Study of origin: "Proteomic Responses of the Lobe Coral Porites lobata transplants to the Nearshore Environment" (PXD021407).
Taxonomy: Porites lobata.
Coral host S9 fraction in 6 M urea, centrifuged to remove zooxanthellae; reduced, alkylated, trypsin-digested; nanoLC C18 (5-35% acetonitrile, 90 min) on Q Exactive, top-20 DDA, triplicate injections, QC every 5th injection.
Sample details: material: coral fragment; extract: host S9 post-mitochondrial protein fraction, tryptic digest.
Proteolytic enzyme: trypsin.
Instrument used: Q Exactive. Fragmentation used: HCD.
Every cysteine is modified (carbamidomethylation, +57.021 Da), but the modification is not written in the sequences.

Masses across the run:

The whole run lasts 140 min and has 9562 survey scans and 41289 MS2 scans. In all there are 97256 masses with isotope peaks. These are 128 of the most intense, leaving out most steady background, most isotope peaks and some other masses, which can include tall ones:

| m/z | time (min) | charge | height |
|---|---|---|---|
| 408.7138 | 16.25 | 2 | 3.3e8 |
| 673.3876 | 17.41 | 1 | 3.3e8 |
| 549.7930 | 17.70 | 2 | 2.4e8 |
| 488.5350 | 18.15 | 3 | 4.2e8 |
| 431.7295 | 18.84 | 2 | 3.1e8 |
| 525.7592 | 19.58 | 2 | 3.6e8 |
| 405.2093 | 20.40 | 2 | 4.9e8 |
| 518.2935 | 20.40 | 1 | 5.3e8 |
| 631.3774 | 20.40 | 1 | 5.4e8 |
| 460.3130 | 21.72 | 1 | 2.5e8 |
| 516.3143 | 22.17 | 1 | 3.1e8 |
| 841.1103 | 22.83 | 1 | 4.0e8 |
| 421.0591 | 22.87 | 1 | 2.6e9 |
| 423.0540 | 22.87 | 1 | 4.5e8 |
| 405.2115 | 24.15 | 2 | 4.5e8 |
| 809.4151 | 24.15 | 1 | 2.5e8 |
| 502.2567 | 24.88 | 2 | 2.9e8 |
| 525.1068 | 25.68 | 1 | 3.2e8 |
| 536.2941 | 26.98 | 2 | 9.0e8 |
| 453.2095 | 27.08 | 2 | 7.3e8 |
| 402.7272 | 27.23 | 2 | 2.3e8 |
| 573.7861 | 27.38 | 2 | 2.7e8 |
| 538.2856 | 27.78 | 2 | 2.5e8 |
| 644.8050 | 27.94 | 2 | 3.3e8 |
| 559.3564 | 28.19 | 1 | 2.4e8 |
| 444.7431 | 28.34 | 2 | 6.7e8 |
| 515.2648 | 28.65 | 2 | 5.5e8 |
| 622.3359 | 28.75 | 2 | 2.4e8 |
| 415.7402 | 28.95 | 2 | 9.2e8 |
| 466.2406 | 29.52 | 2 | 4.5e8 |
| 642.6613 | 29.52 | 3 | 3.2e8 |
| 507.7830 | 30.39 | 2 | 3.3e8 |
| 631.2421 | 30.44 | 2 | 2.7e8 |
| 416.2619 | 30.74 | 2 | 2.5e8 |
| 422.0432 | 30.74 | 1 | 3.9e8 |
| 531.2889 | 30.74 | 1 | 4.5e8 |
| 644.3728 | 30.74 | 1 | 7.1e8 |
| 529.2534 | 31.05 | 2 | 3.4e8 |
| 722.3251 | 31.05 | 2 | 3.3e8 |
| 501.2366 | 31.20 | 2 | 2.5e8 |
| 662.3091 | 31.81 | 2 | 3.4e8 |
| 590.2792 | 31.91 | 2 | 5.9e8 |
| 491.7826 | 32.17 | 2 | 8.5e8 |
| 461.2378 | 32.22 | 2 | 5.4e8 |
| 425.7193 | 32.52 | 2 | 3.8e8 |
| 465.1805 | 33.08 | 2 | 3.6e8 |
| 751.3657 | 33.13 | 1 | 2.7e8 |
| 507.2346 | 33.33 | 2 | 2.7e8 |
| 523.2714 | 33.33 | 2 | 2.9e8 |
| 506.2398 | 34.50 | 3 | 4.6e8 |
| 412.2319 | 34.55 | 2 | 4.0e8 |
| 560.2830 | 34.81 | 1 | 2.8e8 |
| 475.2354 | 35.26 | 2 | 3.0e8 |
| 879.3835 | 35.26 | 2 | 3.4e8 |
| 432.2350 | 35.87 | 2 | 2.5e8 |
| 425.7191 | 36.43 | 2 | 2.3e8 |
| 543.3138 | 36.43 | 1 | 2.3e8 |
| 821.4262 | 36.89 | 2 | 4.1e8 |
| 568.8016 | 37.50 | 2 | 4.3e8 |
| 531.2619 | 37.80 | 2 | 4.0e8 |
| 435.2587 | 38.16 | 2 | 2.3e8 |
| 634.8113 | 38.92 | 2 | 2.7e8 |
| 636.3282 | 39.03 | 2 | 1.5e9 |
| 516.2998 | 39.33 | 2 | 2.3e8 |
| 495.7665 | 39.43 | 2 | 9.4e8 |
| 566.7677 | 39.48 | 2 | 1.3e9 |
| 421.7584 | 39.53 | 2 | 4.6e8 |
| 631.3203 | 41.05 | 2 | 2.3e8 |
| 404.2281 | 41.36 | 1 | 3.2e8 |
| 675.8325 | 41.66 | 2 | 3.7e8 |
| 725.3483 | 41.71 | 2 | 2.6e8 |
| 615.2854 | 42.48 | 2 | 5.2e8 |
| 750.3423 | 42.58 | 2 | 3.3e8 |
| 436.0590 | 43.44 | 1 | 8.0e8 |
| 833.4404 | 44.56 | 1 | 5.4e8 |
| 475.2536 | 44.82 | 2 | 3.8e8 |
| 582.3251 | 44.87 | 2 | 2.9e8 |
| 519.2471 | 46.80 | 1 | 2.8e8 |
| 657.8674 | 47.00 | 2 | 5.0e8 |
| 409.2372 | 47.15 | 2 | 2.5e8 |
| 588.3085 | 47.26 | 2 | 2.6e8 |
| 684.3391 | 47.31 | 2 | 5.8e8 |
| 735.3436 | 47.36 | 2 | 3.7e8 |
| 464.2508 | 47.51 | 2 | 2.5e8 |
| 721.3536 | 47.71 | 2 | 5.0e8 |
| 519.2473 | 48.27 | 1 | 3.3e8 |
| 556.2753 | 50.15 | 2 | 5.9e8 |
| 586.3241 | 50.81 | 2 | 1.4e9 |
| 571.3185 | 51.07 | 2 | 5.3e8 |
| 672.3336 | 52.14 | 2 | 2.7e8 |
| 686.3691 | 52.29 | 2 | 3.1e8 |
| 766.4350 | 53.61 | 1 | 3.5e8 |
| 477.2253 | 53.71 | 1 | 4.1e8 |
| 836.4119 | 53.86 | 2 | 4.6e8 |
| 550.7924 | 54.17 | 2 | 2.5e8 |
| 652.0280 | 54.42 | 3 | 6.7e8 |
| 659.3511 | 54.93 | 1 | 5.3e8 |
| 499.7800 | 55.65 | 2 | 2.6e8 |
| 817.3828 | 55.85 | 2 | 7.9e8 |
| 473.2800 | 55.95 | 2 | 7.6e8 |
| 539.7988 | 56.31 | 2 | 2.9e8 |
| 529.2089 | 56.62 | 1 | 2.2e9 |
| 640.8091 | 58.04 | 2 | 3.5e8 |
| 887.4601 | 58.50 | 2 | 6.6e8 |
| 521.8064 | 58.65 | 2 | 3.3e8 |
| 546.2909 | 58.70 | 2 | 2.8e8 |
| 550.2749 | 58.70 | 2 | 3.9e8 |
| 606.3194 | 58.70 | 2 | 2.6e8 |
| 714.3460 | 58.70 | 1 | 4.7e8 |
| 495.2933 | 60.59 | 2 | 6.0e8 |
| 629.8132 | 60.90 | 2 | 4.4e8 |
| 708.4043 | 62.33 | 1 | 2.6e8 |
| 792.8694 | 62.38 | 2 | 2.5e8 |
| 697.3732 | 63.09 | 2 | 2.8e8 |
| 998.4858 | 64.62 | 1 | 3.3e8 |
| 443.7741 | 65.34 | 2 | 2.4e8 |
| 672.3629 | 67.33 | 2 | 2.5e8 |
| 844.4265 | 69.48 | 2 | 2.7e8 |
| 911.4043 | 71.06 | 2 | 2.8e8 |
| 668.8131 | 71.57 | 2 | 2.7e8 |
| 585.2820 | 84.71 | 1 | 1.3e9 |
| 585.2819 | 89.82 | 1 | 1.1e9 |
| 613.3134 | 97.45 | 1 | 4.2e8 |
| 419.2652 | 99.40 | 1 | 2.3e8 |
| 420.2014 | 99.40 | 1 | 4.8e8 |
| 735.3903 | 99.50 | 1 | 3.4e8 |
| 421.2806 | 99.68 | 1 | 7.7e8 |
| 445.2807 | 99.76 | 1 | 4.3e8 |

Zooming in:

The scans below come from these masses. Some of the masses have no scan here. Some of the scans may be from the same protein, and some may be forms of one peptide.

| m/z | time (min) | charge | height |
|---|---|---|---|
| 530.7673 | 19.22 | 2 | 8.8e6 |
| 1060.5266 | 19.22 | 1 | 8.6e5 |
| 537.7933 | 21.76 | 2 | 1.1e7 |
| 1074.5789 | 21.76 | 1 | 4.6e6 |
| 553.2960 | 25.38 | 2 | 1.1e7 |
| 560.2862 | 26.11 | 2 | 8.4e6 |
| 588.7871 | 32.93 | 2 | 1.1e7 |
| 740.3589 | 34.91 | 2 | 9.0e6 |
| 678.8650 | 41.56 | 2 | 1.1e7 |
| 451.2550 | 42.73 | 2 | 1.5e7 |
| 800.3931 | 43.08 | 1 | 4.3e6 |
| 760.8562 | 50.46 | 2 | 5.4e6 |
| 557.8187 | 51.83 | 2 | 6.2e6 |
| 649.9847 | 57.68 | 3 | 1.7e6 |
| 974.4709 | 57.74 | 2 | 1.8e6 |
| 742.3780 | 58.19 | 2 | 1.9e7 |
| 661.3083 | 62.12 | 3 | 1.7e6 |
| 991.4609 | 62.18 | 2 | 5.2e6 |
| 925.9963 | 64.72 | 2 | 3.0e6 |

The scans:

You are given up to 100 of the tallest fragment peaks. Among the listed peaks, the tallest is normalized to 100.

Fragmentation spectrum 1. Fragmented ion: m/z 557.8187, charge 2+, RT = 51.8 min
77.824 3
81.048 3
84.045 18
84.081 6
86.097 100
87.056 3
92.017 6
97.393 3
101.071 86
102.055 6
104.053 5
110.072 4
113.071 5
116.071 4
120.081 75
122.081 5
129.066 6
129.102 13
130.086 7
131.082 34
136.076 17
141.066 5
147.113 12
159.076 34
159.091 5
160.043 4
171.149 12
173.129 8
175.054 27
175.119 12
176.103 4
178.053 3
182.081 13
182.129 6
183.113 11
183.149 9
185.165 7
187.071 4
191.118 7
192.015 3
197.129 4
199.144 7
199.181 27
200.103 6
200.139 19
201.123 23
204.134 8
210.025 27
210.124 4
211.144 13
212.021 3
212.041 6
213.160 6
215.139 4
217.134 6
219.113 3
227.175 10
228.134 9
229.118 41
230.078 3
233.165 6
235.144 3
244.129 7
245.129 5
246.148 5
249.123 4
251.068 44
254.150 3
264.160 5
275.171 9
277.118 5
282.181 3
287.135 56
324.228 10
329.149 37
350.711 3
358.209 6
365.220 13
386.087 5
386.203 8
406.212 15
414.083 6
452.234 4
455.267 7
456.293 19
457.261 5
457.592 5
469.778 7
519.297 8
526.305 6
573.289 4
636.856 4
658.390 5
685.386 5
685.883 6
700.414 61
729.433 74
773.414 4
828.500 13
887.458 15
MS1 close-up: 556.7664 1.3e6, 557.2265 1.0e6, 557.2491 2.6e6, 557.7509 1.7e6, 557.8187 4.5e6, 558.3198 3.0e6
Assigned peaks: 84.05 -> immonium Q-NH3, 84.08 -> immonium K-NH3, 86.10 -> immonium L/I, 101.07 -> immonium Q, 104.05 -> immonium M, 129.10 -> y1-H2O, 130.09 -> y1-NH3, 131.08 -> a2, 141.07 -> b2-H2O, 147.11 -> y1, 159.08 -> b2, 204.13 -> y2, 275.17 -> y3, 287.14 -> b3, 324.23 -> int(PLI), 358.21 -> a4, 365.22 -> y7++, 386.20 -> b4, 406.21 -> y4, 455.27 -> int(PLIM), 519.30 -> y5, 526.31 -> int(PLIMA), 729.43 -> y7, 828.50 -> y8
Top hit: SAQVPLIMAGK
Est. probability: 0.99
Other possibilities: n/a
From: Talin-1 (PLOB_00042157, A0ABN8PF72)

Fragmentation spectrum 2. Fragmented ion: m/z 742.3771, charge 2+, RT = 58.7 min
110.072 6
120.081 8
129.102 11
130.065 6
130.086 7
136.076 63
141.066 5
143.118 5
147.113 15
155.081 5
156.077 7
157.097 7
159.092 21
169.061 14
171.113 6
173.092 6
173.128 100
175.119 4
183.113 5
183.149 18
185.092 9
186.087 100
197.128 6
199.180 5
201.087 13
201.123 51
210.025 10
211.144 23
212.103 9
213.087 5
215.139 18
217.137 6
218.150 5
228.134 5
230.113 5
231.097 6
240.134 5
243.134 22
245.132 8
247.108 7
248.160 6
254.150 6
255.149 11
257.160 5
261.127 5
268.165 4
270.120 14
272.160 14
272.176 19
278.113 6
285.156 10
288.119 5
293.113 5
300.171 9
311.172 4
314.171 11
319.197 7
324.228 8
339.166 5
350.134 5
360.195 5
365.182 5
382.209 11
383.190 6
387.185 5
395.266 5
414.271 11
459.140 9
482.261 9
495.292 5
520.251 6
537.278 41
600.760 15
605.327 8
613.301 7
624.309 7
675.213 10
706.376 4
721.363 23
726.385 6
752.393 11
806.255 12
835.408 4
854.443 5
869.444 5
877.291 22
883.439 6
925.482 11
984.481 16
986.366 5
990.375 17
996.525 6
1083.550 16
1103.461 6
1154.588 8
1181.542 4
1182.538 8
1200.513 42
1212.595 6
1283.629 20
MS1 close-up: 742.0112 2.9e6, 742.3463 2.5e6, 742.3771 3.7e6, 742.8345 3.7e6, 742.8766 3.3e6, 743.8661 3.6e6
Assigned peaks: 129.10 -> y1-H2O, 130.09 -> y1-NH3, 136.08 -> immonium Y, 147.11 -> y1, 173.13 -> a2, 183.11 -> b2-H2O, 201.12 -> b2, 212.10 -> int(SAA-H2O), 230.11 -> int(SAA), 248.16 -> y2, 254.15 -> b3-H2O, 272.16 -> b3, 288.12 -> int(AES), 319.20 -> y3, 383.19 -> b4-H2O, 482.26 -> y4, 613.30 -> y5, 726.39 -> y6, 854.44 -> y7, 925.48 -> y8, 984.48 -> b10-H2O, 996.53 -> y9, 1083.55 -> y10, 1212.60 -> y11, 1283.63 -> y12
Top hit: TVAESAAQLMYATK
Est. probability: 0.99
Other possibilities: n/a
From: Talin-1 (PLOB_00042157, A0ABN8PF72)
Probably co-isolated: TVEGITMFGTASAAK, charge 2, m/z 742.38; its peaks: 218.15 -> y2, 387.19 -> b4, 605.33 -> y7, 752.39 -> y8, 883.44 -> y9, 1154.59 -> y12

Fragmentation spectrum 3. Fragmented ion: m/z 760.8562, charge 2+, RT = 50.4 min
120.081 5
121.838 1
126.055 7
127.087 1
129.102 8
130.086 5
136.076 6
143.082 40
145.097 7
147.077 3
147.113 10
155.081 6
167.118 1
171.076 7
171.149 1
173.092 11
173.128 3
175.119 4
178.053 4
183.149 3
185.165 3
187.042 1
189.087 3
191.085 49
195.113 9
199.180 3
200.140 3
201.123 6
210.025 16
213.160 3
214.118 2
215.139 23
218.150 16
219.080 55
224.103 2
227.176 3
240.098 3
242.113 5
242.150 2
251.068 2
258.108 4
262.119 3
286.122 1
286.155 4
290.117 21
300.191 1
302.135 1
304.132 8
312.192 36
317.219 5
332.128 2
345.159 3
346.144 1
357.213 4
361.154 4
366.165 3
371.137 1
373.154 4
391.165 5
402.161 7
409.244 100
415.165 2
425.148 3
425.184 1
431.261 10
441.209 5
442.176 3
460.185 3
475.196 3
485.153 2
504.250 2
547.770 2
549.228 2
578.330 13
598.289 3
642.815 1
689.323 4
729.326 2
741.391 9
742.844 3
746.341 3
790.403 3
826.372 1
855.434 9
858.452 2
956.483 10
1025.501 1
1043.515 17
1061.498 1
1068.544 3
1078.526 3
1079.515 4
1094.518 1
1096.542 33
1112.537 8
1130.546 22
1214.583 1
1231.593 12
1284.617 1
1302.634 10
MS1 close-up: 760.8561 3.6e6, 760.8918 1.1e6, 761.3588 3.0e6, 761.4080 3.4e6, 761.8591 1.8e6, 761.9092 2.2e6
Assigned peaks: 120.08 -> immonium F, 129.10 -> y1-H2O, 130.09 -> y1-NH3, 136.08 -> immonium Y, 145.10 -> int(AT-CO), 147.11 -> y1, 155.08 -> int(AT-H2O), 171.08 -> int(TS-H2O), 173.09 -> int(AT), 189.09 -> int(TS), 191.09 -> a2, 200.14 -> y2-H2O, 201.12 -> y2-NH3, 214.12 -> int(NV), 218.15 -> y2, 219.08 -> b2, 262.12 -> a3, 286.12 -> int(MAT-H2O), 290.12 -> b3, 300.19 -> y3-NH3, 304.13 -> int(MAT), 317.22 -> y3, 373.15 -> b4-H2O, 391.17 -> b4, 425.18 -> int(NYF), 431.26 -> y4, 460.19 -> b5-H2O, 578.33 -> y5, 642.82 -> y12-H2O++, 741.39 -> y6, 855.43 -> y7, 956.48 -> y8, 1025.50 -> y9-H2O, 1043.52 -> y9, 1112.54 -> y10-H2O, 1130.55 -> y10, 1231.59 -> y11, 1284.62 -> y12-H2O, 1302.63 -> y12
Top hit: SMATSSTNYFNVAK
Est. probability: 0.99
Other possibilities: n/a
From: Talin-1 (PLOB_00042157, A0ABN8PF72)

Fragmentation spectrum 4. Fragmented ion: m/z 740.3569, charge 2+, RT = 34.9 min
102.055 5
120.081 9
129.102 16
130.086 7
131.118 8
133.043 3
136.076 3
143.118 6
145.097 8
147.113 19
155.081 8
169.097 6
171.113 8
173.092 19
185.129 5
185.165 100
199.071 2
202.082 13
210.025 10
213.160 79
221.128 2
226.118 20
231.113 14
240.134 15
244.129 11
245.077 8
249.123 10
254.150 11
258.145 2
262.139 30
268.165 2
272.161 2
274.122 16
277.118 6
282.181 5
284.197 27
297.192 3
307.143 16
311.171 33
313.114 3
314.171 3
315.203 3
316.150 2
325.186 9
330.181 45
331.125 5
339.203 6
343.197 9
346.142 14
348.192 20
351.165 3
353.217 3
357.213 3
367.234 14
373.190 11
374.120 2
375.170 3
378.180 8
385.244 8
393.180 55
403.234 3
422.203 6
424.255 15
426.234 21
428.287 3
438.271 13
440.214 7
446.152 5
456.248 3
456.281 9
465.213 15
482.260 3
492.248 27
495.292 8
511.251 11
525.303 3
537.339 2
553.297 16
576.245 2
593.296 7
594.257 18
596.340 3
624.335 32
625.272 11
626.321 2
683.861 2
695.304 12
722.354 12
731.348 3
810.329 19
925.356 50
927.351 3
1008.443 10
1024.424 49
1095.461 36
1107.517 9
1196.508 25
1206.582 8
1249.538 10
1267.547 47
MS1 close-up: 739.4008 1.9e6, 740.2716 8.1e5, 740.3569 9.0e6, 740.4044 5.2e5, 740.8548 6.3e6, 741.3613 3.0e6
Assigned peaks: 102.06 -> immonium E, 129.10 -> y1-H2O, 130.09 -> y1-NH3, 133.04 -> immonium C(cam), 143.12 -> int(VA-CO), 145.10 -> int(AT-CO), 147.11 -> y1, 155.08 -> int(AT-H2O), 171.11 -> int(VA), 173.09 -> int(AT), 185.17 -> a2, 213.16 -> b2, 226.12 -> int(ATA-H2O), 244.13 -> int(ATA), 254.15 -> int(VAT-H2O), 272.16 -> int(VAT), 284.20 -> b3, 307.14 -> y2, 343.20 -> int(VATA), 367.23 -> b4-H2O, 378.18 -> y3, 385.24 -> b4, 428.29 -> a5, 438.27 -> b5-H2O, 456.28 -> b5, 465.21 -> y4, 537.34 -> b6-H2O, 576.25 -> y5-H2O, 594.26 -> y5, 625.27 -> y12-H2O++, 695.30 -> y6, 731.35 -> precursor-H2O++, 810.33 -> y7, 925.36 -> y8, 1024.42 -> y9, 1095.46 -> y10, 1196.51 -> y11, 1249.54 -> y12-H2O, 1267.55 -> y12
Top hit: LVATAVDDTESACK
Est. probability: 0.99
Other possibilities: n/a
From: Talin-1 (PLOB_00042157, A0ABN8PF72)

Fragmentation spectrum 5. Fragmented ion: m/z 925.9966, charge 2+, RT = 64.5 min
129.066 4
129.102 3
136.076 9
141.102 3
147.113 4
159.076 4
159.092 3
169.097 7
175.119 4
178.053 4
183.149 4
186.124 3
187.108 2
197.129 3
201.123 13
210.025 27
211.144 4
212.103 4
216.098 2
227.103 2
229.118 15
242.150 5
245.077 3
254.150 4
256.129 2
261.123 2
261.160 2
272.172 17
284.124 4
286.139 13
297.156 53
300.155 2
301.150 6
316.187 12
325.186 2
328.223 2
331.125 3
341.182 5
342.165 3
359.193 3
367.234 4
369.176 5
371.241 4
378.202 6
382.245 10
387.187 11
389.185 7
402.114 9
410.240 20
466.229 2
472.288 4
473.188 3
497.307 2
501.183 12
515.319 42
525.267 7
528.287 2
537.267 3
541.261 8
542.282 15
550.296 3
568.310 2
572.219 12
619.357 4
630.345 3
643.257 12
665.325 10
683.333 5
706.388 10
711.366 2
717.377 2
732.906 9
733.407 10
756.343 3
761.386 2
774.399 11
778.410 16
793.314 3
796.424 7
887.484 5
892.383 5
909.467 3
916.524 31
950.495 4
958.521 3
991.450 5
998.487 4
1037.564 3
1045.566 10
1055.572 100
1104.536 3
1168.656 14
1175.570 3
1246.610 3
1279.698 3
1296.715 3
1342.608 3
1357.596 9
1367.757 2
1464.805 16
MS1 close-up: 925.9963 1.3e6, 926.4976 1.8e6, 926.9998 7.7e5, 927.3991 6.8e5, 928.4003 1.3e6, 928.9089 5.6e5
Assigned peaks: 129.10 -> y1-H2O, 141.10 -> int(PA-CO), 147.11 -> y1, 159.08 -> int(GT), 169.10 -> int(PA), 183.15 -> int(IP-CO), 201.12 -> a2, 211.14 -> int(IP), 229.12 -> b2, 242.15 -> int(QI), 256.13 -> int(GTP), 284.12 -> int(DPA), 286.14 -> b3, 297.16 -> int(PAQ), 359.19 -> a4, 369.18 -> b4-H2O, 387.19 -> b4, 410.24 -> int(PAQI), 466.23 -> b5-H2O, 497.31 -> y5-H2O, 515.32 -> y5, 528.29 -> y11++, 537.27 -> b6-H2O, 541.26 -> int(PALGSD), 630.35 -> y6, 665.33 -> b7-H2O, 683.33 -> b7, 717.38 -> y7, 732.91 -> y15++, 733.41 -> y15++ iso1, 774.40 -> y8, 778.41 -> b8-H2O, 796.42 -> b8, 887.48 -> y9, 958.52 -> y10, 1037.56 -> y11-H2O, 1055.57 -> y11, 1168.66 -> y12, 1279.70 -> y13-NH3, 1296.72 -> y13, 1367.76 -> y14, 1464.81 -> y15
Top hit: DLGTPAQIPALGSDPASLK
Est. probability: 0.99
Other possibilities: n/a
From: Talin-1 (PLOB_00042157, A0ABN8PF72)

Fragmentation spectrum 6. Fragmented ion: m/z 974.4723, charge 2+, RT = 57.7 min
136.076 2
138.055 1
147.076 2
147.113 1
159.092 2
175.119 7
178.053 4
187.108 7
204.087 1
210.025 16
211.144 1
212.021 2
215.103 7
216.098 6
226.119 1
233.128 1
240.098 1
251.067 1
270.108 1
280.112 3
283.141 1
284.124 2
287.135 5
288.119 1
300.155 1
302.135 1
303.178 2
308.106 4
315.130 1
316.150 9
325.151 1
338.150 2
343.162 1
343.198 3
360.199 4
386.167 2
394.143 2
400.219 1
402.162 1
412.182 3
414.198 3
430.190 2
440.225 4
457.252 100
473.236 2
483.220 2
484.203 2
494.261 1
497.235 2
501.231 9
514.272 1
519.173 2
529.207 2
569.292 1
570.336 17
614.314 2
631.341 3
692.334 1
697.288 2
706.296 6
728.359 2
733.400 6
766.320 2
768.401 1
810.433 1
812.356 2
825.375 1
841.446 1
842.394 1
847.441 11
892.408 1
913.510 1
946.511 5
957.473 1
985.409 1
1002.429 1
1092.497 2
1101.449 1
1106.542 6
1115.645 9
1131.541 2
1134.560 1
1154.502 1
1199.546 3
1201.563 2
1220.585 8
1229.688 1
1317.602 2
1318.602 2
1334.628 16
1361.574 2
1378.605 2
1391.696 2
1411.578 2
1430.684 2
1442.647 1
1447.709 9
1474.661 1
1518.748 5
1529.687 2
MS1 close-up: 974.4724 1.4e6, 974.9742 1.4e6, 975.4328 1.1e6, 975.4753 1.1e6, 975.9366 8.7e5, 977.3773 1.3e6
Assigned peaks: 136.08 -> immonium Y, 175.12 -> y1, 187.11 -> a2, 211.14 -> int(LP), 215.10 -> b2, 216.10 -> int(SQ), 283.14 -> int(PGQ), 284.12 -> b3-H2O, 287.14 -> int(SQA), 302.14 -> b3, 303.18 -> y2, 360.20 -> y3, 400.22 -> int(SQAL), 412.18 -> b4-H2O, 430.19 -> b4, 440.23 -> y4-NH3, 457.25 -> y4, 473.24 -> a5, 483.22 -> b5-H2O, 484.20 -> b5-NH3, 501.23 -> b5, 570.34 -> y5, 614.31 -> b6, 728.36 -> b7, 733.40 -> y6, 825.38 -> b8-NH3, 842.39 -> b8, 847.44 -> y7, 946.51 -> y8, 985.41 -> b9-NH3, 1002.43 -> b9, 1106.54 -> y9, 1220.59 -> y10, 1317.60 -> y11-NH3, 1318.60 -> y11-NH3 iso1, 1334.63 -> y11, 1361.57 -> b12-NH3, 1378.61 -> b12, 1430.68 -> y12-NH3, 1447.71 -> y12, 1474.66 -> b13-NH3, 1518.75 -> y13
Top hit: DVSQALNNCVNYLPGQR
Est. probability: 0.99
Other possibilities: n/a
From: Talin-1 (PLOB_00042157, A0ABN8PF72)

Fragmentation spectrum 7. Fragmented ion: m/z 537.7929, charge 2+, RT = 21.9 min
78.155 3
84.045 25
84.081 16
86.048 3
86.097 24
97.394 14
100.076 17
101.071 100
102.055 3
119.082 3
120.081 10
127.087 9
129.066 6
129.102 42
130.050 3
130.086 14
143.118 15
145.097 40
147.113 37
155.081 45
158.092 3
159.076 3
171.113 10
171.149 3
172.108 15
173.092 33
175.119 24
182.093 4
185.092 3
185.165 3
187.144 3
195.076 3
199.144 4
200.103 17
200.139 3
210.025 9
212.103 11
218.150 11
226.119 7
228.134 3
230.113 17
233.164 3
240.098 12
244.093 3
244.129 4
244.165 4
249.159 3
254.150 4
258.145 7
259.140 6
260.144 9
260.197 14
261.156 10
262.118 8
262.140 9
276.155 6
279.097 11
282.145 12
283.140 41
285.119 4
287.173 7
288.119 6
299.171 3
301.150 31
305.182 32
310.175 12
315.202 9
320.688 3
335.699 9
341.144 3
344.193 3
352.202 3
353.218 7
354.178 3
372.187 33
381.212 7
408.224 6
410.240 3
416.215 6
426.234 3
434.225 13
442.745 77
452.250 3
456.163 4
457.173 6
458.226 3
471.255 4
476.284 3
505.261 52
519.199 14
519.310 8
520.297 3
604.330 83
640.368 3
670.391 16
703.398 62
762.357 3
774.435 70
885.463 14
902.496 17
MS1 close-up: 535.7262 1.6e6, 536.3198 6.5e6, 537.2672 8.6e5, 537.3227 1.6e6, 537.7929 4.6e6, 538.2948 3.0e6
Assigned peaks: 84.05 -> immonium E-H2O, 84.08 -> immonium K-NH3, 101.07 -> immonium Q, 102.06 -> immonium E, 129.10 -> y1-H2O, 130.09 -> y1-NH3, 143.12 -> int(AV-CO), 145.10 -> a2, 147.11 -> y1, 155.08 -> b2-H2O, 159.08 -> int(SA), 171.11 -> int(AV), 171.15 -> int(VV-CO), 172.11 -> int(QA-CO), 173.09 -> b2, 199.14 -> int(VV), 200.10 -> int(QA), 200.14 -> y2-H2O, 212.10 -> int(TQ-H2O), 218.15 -> y2, 230.11 -> int(TQ), 244.13 -> y5-H2O++, 283.14 -> b3-H2O, 287.17 -> y3-H2O, 288.12 -> int(AES), 299.17 -> int(QAV), 301.15 -> b3, 305.18 -> y3, 344.19 -> a4, 352.20 -> y7++, 354.18 -> b4-H2O, 372.19 -> b4, 416.22 -> y4-H2O, 434.23 -> y4, 442.75 -> y9-H2O++, 471.26 -> b5, 505.26 -> y5, 604.33 -> y6, 703.40 -> y7, 774.44 -> y8, 885.46 -> y9-NH3, 902.50 -> y9
Top hit: ATQAVVAESAK
Est. probability: 0.99
Other possibilities: n/a
From: Talin-1 (PLOB_00042157, A0ABN8PF72)

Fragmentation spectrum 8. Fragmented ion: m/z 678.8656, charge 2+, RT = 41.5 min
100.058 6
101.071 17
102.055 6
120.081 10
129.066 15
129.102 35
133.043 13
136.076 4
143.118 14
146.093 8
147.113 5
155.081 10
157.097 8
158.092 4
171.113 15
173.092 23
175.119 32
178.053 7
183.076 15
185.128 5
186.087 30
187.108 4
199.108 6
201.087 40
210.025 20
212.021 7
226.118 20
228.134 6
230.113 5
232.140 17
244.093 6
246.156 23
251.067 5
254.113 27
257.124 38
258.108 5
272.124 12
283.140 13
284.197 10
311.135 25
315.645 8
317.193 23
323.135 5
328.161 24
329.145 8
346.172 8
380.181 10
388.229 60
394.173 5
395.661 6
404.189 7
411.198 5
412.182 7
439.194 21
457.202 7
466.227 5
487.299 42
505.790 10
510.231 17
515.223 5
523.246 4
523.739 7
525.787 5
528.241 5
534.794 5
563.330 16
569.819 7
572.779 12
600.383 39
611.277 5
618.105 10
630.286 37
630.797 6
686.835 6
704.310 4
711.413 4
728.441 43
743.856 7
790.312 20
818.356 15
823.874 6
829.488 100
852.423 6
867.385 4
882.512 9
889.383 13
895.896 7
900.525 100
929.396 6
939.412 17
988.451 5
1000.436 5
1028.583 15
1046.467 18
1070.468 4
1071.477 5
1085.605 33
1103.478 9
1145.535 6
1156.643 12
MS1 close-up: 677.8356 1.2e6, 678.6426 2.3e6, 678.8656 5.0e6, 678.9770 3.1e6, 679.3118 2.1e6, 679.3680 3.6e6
Assigned peaks: 101.07 -> immonium Q, 102.06 -> a1, 129.07 -> int(AG), 143.12 -> int(VA-CO), 158.09 -> y1-NH3, 171.11 -> int(VA), 173.09 -> a2, 175.12 -> y1, 183.08 -> b2-H2O, 186.09 -> int(GQ), 201.09 -> b2, 230.11 -> int(TQ), 246.16 -> y2, 254.11 -> b3-H2O, 257.12 -> int(AGQ), 272.12 -> b3, 284.20 -> int(LVA), 311.14 -> b4-H2O, 317.19 -> y3, 328.16 -> int(AAGQ), 329.15 -> b4, 388.23 -> y4, 439.19 -> b5-H2O, 457.20 -> b5, 487.30 -> y5, 505.79 -> y10-H2O++, 510.23 -> b6-H2O, 528.24 -> b6, 534.79 -> y11-NH3++, 569.82 -> y12-H2O++, 600.38 -> y6, 611.28 -> b7-H2O, 711.41 -> y7-NH3, 728.44 -> y7, 829.49 -> y8, 852.42 -> b9-H2O, 882.51 -> y9-H2O, 900.53 -> y9, 1028.58 -> y10, 1085.61 -> y11, 1156.64 -> y12
Top hit: EAAGQATQLVAAAR
Est. probability: 0.99
Other possibilities: n/a
From: Talin-1 (PLOB_00042157, A0ABN8PF72)

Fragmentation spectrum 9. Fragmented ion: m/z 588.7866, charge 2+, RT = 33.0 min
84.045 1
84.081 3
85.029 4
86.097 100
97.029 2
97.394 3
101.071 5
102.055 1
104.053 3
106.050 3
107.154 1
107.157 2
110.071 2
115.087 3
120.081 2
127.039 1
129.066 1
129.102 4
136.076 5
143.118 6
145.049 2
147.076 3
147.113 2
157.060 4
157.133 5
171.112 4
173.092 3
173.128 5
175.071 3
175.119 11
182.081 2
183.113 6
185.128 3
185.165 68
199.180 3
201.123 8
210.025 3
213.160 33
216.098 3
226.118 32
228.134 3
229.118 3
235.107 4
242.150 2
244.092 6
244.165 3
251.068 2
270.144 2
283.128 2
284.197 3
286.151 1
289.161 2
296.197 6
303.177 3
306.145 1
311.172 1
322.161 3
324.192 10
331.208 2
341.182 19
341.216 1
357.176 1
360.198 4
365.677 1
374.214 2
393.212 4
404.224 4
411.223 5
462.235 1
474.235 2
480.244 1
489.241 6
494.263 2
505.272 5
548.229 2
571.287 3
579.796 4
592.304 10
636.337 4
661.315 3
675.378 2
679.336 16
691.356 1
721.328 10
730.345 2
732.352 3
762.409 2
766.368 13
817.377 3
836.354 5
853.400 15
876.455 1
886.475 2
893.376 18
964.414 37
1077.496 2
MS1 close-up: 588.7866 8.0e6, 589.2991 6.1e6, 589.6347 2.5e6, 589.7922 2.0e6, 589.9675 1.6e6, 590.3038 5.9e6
Assigned peaks: 84.05 -> immonium E-H2O, 86.10 -> immonium L/I, 101.07 -> int(AG-CO), 102.06 -> immonium E, 104.05 -> immonium M, 129.07 -> int(AG), 157.13 -> int(LA-CO), 175.12 -> y1, 185.13 -> int(LA), 185.17 -> a2, 213.16 -> b2, 242.15 -> int(LAG), 244.09 -> int(AGD), 284.20 -> b3, 289.16 -> y2, 341.22 -> b4, 357.18 -> int(LAGD), 360.20 -> y3, 489.24 -> y4, 721.33 -> y6, 817.38 -> b8, 836.35 -> y7, 893.38 -> y8, 964.41 -> y9, 1077.50 -> y10
Top hit: VLAGDMTEANR
Est. probability: 0.99
Other possibilities: n/a
From: Talin-1 (PLOB_00042157, A0ABN8PF72)

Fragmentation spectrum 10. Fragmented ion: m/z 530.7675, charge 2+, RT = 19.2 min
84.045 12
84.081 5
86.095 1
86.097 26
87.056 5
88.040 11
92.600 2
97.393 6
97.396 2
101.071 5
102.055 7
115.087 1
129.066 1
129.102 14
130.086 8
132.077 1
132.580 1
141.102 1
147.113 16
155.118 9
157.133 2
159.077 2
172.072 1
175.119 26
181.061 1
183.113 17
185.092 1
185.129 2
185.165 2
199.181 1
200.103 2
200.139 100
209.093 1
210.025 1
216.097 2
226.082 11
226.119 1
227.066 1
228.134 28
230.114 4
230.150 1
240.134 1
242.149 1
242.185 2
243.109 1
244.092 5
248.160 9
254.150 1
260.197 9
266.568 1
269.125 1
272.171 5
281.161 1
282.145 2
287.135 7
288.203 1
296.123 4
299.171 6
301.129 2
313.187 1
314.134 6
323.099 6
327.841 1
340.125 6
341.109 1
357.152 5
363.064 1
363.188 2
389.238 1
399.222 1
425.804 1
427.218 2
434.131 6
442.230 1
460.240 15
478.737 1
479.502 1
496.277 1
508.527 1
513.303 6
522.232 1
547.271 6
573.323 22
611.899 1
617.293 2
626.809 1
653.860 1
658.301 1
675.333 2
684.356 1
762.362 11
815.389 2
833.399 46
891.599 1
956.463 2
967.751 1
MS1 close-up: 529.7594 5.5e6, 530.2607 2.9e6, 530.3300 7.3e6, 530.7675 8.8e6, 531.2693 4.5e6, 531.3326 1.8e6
Assigned peaks: 84.05 -> immonium Q-NH3, 84.08 -> immonium K-NH3, 86.10 -> immonium L/I, 87.06 -> a1, 88.04 -> immonium D, 101.07 -> immonium Q, 129.10 -> y1-H2O, 130.09 -> y1-NH3, 147.11 -> y1, 157.13 -> int(IA-CO), 159.08 -> int(AS), 185.09 -> int(SP), 185.13 -> int(IA), 200.14 -> a2, 216.10 -> int(SQ), 228.13 -> b2, 230.15 -> y2-H2O, 248.16 -> y2, 269.13 -> int(ASQ-H2O), 281.16 -> b3-H2O, 282.15 -> b3-NH3, 287.14 -> int(ASQ), 296.12 -> int(PDT-H2O), 299.17 -> b3, 314.13 -> int(PDT), 363.19 -> y3, 442.23 -> y4-H2O, 460.24 -> y4, 547.27 -> y5, 658.30 -> y6-NH3, 675.33 -> y6, 762.36 -> y7, 815.39 -> y8-H2O, 833.40 -> y8
Top hit: NIASQSPDTK
Est. probability: 0.99
Other possibilities: n/a
From: Talin-1 (PLOB_00042157, A0ABN8PF72)

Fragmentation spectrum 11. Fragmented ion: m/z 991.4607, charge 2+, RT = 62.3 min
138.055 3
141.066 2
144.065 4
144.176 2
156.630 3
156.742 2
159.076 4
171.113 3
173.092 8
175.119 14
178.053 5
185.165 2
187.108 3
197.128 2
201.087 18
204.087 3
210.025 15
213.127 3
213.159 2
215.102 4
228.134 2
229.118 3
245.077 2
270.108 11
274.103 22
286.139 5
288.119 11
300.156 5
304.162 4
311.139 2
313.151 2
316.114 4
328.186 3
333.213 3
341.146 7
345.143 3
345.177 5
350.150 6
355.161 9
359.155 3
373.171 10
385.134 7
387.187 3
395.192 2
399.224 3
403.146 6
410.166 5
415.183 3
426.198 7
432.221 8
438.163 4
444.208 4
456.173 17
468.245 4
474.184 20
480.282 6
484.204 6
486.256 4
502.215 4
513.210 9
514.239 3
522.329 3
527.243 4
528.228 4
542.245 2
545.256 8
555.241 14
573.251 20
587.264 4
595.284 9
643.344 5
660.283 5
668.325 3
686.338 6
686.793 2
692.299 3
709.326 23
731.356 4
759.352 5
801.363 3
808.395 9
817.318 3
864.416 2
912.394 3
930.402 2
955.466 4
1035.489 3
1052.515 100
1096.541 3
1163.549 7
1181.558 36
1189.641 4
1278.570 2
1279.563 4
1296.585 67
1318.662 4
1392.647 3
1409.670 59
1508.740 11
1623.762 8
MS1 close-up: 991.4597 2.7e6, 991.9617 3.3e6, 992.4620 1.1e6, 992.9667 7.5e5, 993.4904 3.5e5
Assigned peaks: 141.07 -> int(SA-H2O), 159.08 -> int(SA), 173.09 -> a2, 175.12 -> y1, 185.17 -> int(VI-CO), 187.11 -> int(DV-CO), 201.09 -> b2, 213.16 -> int(VI), 215.10 -> int(DV), 229.12 -> int(ID), 245.08 -> int(DE), 270.11 -> b3-H2O, 274.10 -> int(SAD), 286.14 -> int(ADV), 288.12 -> b3, 304.16 -> y2, 328.19 -> int(DVI), 341.15 -> b4-H2O, 359.16 -> b4, 373.17 -> int(SADV), 399.22 -> int(ADVI), 403.15 -> int(ESAD), 432.22 -> y3, 456.17 -> b5-H2O, 474.18 -> b5, 545.26 -> a6, 555.24 -> b6-H2O, 573.25 -> b6, 595.28 -> y4, 668.33 -> b7-H2O, 686.34 -> b7, 692.30 -> y5-NH3, 709.33 -> y5, 801.36 -> b8, 808.40 -> y6, 912.39 -> b9-H2O, 930.40 -> b9, 955.47 -> y7, 1035.49 -> y8-NH3, 1052.52 -> y8, 1163.55 -> y9-H2O, 1181.56 -> y9, 1278.57 -> y10-H2O, 1279.56 -> y10-NH3, 1296.59 -> y10, 1392.65 -> y11-NH3, 1409.67 -> y11, 1508.74 -> y12, 1623.76 -> y13
Top hit: AESADVIDEPFVNYQER
Est. probability: 0.99
Other possibilities: n/a
From: Talin-1 (PLOB_00042157, A0ABN8PF72)

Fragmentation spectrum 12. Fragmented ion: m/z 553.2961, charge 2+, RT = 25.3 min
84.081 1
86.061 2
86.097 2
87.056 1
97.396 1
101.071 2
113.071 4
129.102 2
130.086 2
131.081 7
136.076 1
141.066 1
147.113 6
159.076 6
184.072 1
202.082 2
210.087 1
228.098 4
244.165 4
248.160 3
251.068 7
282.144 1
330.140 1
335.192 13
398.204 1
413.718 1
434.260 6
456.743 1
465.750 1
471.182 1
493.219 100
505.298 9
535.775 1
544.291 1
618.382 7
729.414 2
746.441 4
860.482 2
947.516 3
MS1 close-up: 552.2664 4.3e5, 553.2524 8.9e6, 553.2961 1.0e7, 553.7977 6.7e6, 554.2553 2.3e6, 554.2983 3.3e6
Assigned peaks: 84.08 -> immonium K-NH3, 86.10 -> immonium L/I, 87.06 -> immonium N, 101.07 -> immonium Q, 129.10 -> y1-H2O, 130.09 -> y1-NH3, 131.08 -> a2, 141.07 -> b2-H2O, 147.11 -> y1, 159.08 -> b2, 228.10 -> b3-H2O, 248.16 -> y2, 330.14 -> int(SNQ), 335.19 -> y3, 434.26 -> y4, 465.75 -> y9-NH3++, 471.18 -> b5-NH3, 505.30 -> y5, 544.29 -> precursor-H2O++, 618.38 -> y6, 729.41 -> y7-NH3, 746.44 -> y7, 860.48 -> y8, 947.52 -> y9
Top hit: GTSNQLAVSTK
Est. probability: 0.99
Other possibilities: n/a
From: Talin-1 (PLOB_00042157, A0ABN8PF72)

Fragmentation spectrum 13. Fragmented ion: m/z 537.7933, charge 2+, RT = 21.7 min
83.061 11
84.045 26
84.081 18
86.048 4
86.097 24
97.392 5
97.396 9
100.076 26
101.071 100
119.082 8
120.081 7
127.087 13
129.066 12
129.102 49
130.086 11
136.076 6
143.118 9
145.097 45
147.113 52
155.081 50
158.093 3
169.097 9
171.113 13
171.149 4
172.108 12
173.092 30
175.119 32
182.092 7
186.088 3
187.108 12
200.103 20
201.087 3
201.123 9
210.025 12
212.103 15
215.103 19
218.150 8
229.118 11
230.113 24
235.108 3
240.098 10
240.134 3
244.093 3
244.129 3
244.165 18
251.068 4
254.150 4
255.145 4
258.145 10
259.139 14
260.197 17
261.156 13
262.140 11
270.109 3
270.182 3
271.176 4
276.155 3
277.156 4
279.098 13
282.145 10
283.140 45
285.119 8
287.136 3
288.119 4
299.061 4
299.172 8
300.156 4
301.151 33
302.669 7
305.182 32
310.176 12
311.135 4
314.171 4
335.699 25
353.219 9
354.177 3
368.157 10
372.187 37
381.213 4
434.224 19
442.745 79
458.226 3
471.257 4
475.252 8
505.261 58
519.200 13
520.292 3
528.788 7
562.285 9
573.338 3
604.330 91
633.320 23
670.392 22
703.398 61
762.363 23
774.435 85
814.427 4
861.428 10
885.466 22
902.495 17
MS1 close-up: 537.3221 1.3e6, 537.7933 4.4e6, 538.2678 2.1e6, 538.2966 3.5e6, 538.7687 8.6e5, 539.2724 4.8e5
Same precursor as scan 7 and at about the same time. Recurring here: that scan's y2, y3, y4, y5, y6, y7, y8 and y9.
Assigned peaks: 84.05 -> immonium E-H2O, 84.08 -> immonium K-NH3, 101.07 -> immonium Q, 129.10 -> y1-H2O, 130.09 -> y1-NH3, 143.12 -> int(AV-CO), 145.10 -> a2, 147.11 -> y1, 155.08 -> b2-H2O, 171.11 -> int(AV), 172.11 -> int(QA-CO), 173.09 -> b2, 200.10 -> int(QA), 201.09 -> int(AE), 201.12 -> y2-NH3, 212.10 -> int(TQ-H2O), 218.15 -> y2, 230.11 -> int(TQ), 244.13 -> y5-H2O++, 270.11 -> int(AES-H2O), 270.18 -> int(AVV), 282.15 -> int(VAE-H2O), 283.14 -> b3-H2O, 288.12 -> int(AES), 299.17 -> int(QAV), 300.16 -> int(VAE), 301.15 -> b3, 302.67 -> y6++, 305.18 -> y3, 354.18 -> b4-H2O, 372.19 -> b4, 434.22 -> y4, 442.75 -> y9-H2O++, 471.26 -> b5, 505.26 -> y5, 528.79 -> precursor-H2O++, 604.33 -> y6, 703.40 -> y7, 774.44 -> y8, 885.47 -> y9-NH3, 902.50 -> y9
Top hit: ATQAVVAESAK
Est. probability: 0.99
Other possibilities: n/a
From: Talin-1 (PLOB_00042157, A0ABN8PF72)
Probably co-isolated: VDVEASSGSPK, charge 2, m/z 538.27; its peaks: 215.10 -> b2, 244.17 -> y2, 314.17 -> b3, 475.25 -> y5, 562.29 -> y6, 633.32 -> y7, 762.36 -> y8, 861.43 -> y9

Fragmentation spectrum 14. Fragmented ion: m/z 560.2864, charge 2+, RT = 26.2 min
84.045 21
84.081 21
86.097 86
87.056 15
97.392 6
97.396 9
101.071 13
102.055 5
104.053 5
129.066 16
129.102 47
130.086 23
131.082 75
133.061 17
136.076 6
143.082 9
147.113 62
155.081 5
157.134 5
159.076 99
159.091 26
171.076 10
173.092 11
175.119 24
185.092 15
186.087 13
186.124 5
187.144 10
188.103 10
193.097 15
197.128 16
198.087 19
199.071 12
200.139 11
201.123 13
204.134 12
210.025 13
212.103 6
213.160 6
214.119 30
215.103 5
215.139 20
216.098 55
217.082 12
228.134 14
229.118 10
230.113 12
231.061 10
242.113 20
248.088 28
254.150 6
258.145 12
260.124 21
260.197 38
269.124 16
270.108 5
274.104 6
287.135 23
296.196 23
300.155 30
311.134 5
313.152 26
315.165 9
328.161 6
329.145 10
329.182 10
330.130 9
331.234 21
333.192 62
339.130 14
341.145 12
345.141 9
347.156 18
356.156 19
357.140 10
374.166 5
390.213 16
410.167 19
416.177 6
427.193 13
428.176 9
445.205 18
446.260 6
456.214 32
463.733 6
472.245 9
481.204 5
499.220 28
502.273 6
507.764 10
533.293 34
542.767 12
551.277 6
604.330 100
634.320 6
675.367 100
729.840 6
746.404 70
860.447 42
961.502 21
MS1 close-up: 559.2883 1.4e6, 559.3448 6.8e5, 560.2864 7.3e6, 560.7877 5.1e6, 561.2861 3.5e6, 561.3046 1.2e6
Assigned peaks: 84.08 -> immonium K-NH3, 86.10 -> immonium L/I, 87.06 -> immonium N, 129.10 -> y1-H2O, 130.09 -> y1-NH3, 131.08 -> a2, 143.08 -> int(AA), 147.11 -> y1, 155.08 -> int(AT-H2O), 159.08 -> b2, 173.09 -> int(AT), 186.09 -> int(NA), 188.10 -> int(TN-CO), 198.09 -> int(TN-H2O), 212.10 -> int(AAS-H2O), 214.12 -> int(AAA), 216.10 -> int(TN), 230.11 -> int(AAS), 242.11 -> b3-H2O, 260.12 -> b3, 260.20 -> y2, 269.12 -> int(ATN-H2O), 274.10 -> int(ASD), 287.14 -> int(ATN), 300.16 -> int(DAL), 328.16 -> int(NAAA), 329.18 -> y7-H2O++, 331.23 -> y3, 345.14 -> int(AASD), 356.16 -> b4-H2O, 357.14 -> b4-NH3, 374.17 -> b4, 427.19 -> b5-H2O, 428.18 -> b5-NH3, 445.21 -> b5, 446.26 -> y4, 472.25 -> y10-H2O++, 507.76 -> y11-H2O++, 533.29 -> y5, 551.28 -> precursor-H2O++, 604.33 -> y6, 675.37 -> y7, 746.40 -> y8, 860.45 -> y9, 961.50 -> y10
Top hit: SATNAAASDALK
Est. probability: 0.99
Other possibilities: n/a
From: Talin-1 (PLOB_00042157, A0ABN8PF72)

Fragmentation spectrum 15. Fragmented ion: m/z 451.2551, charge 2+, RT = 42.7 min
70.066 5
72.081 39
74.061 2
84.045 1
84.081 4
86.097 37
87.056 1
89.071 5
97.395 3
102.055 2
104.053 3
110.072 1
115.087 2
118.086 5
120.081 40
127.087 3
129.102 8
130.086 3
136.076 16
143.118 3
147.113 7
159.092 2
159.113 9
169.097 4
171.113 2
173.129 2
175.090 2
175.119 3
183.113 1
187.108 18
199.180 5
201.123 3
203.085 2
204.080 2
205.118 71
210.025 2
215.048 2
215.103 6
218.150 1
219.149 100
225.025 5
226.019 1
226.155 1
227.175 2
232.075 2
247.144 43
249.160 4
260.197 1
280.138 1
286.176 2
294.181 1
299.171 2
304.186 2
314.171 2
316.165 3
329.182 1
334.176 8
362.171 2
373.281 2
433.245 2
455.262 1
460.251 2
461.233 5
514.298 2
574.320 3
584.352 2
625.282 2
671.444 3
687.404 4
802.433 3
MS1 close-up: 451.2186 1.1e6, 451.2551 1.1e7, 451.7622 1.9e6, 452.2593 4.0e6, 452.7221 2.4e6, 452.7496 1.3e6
Assigned peaks: 72.08 -> immonium V, 84.05 -> immonium Q-NH3, 84.08 -> immonium K-NH3, 86.10 -> immonium L/I, 129.10 -> y1-H2O, 130.09 -> y1-NH3, 147.11 -> y1, 187.11 -> a2, 201.12 -> y2-NH3, 215.10 -> b2, 218.15 -> y2, 329.18 -> y3-NH3, 461.23 -> y4, 574.32 -> y5, 687.40 -> y6, 802.43 -> y7
Top hit: VDLLDQAK
Est. probability: 0.99
Other possibilities: n/a
From: Talin-1 (PLOB_00042157, A0ABN8PF72)

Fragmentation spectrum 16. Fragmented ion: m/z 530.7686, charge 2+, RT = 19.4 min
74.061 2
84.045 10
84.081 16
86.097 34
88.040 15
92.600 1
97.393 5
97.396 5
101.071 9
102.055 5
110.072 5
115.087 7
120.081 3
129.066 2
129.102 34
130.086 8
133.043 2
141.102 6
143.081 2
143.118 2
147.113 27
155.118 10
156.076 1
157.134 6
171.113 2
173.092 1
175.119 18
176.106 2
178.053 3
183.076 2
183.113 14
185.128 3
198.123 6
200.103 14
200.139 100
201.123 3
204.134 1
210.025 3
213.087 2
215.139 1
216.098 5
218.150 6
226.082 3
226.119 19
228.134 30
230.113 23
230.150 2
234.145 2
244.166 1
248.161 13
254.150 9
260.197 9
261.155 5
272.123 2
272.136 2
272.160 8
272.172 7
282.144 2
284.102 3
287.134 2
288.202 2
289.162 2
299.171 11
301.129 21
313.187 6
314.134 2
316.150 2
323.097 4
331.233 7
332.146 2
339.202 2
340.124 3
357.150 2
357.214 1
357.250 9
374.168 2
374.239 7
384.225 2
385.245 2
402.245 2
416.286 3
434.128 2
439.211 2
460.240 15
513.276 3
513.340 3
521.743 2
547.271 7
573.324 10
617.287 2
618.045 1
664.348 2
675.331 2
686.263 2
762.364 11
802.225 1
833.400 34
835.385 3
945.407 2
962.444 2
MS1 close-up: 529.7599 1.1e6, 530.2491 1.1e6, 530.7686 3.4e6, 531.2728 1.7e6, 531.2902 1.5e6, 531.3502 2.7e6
The same precursor as scan 10 and at about the same time. Shared peaks include scan 10's b3, y1, y2, y4, y5, y6, y7 and y8.
Assigned peaks: 74.06 -> immonium T, 84.05 -> immonium Q-NH3, 84.08 -> immonium K-NH3, 86.10 -> immonium L/I, 88.04 -> immonium D, 101.07 -> immonium Q, 129.10 -> y1-H2O, 130.09 -> y1-NH3, 147.11 -> y1, 200.14 -> a2, 228.13 -> b2, 230.15 -> y2-H2O, 248.16 -> y2, 254.15 -> int(IAS-H2O), 272.16 -> int(IAS), 282.14 -> b3-NH3, 287.13 -> int(ASQ), 299.17 -> b3, 314.13 -> int(PDT), 374.17 -> int(ASQS), 460.24 -> y4, 547.27 -> y5, 675.33 -> y6, 762.36 -> y7, 833.40 -> y8
Top hit: NIASQSPDTK
Est. probability: 0.99
Other possibilities: n/a
From: Talin-1 (PLOB_00042157, A0ABN8PF72)

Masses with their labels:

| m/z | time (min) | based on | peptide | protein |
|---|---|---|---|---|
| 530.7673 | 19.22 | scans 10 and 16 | NIASQSPDTK | Talin-1 (A0ABN8PF72) |
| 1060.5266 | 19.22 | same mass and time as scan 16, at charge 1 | NIASQSPDTK | Talin-1 (A0ABN8PF72) |
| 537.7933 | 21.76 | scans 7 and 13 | ATQAVVAESAK | Talin-1 (A0ABN8PF72) |
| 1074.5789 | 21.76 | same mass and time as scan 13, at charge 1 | ATQAVVAESAK | Talin-1 (A0ABN8PF72) |
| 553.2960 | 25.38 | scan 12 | GTSNQLAVSTK | Talin-1 (A0ABN8PF72) |
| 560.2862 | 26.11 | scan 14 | SATNAAASDALK | Talin-1 (A0ABN8PF72) |
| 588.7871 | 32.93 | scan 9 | VLAGDMTEANR | Talin-1 (A0ABN8PF72) |
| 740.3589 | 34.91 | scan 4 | LVATAVDDTESACK | Talin-1 (A0ABN8PF72) |
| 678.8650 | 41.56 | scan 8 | EAAGQATQLVAAAR | Talin-1 (A0ABN8PF72) |
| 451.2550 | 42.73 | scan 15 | VDLLDQAK | Talin-1 (A0ABN8PF72) |
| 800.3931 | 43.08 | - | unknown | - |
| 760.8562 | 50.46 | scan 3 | SMATSSTNYFNVAK | Talin-1 (A0ABN8PF72) |
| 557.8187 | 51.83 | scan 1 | SAQVPLIMAGK | Talin-1 (A0ABN8PF72) |
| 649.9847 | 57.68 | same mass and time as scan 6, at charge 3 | DVSQALNNCVNYLPGQR | Talin-1 (A0ABN8PF72) |
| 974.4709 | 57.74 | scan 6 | DVSQALNNCVNYLPGQR | Talin-1 (A0ABN8PF72) |
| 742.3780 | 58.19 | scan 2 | TVAESAAQLMYATK | Talin-1 (A0ABN8PF72) |
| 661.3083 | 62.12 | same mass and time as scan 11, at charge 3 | AESADVIDEPFVNYQER | Talin-1 (A0ABN8PF72) |
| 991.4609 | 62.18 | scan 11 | AESADVIDEPFVNYQER | Talin-1 (A0ABN8PF72) |
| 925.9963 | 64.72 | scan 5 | DLGTPAQIPALGSDPASLK | Talin-1 (A0ABN8PF72) |

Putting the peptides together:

- Scans 1, 2, 3, 4, 5, 6, 7, 8, 9, 10, 11, 12, 13, 14, 15 and 16: 14 peptides of Talin-1 (PLOB_00042157, A0ABN8PF72). These scans cover residues 541-559, 719-728, 773-786, 931-942, 955-968, 1185-1195, 1222-1238, 1293-1303, 1576-1586, 1625-1649, 1790-1811 and 1877-1893 of its 2572 residues.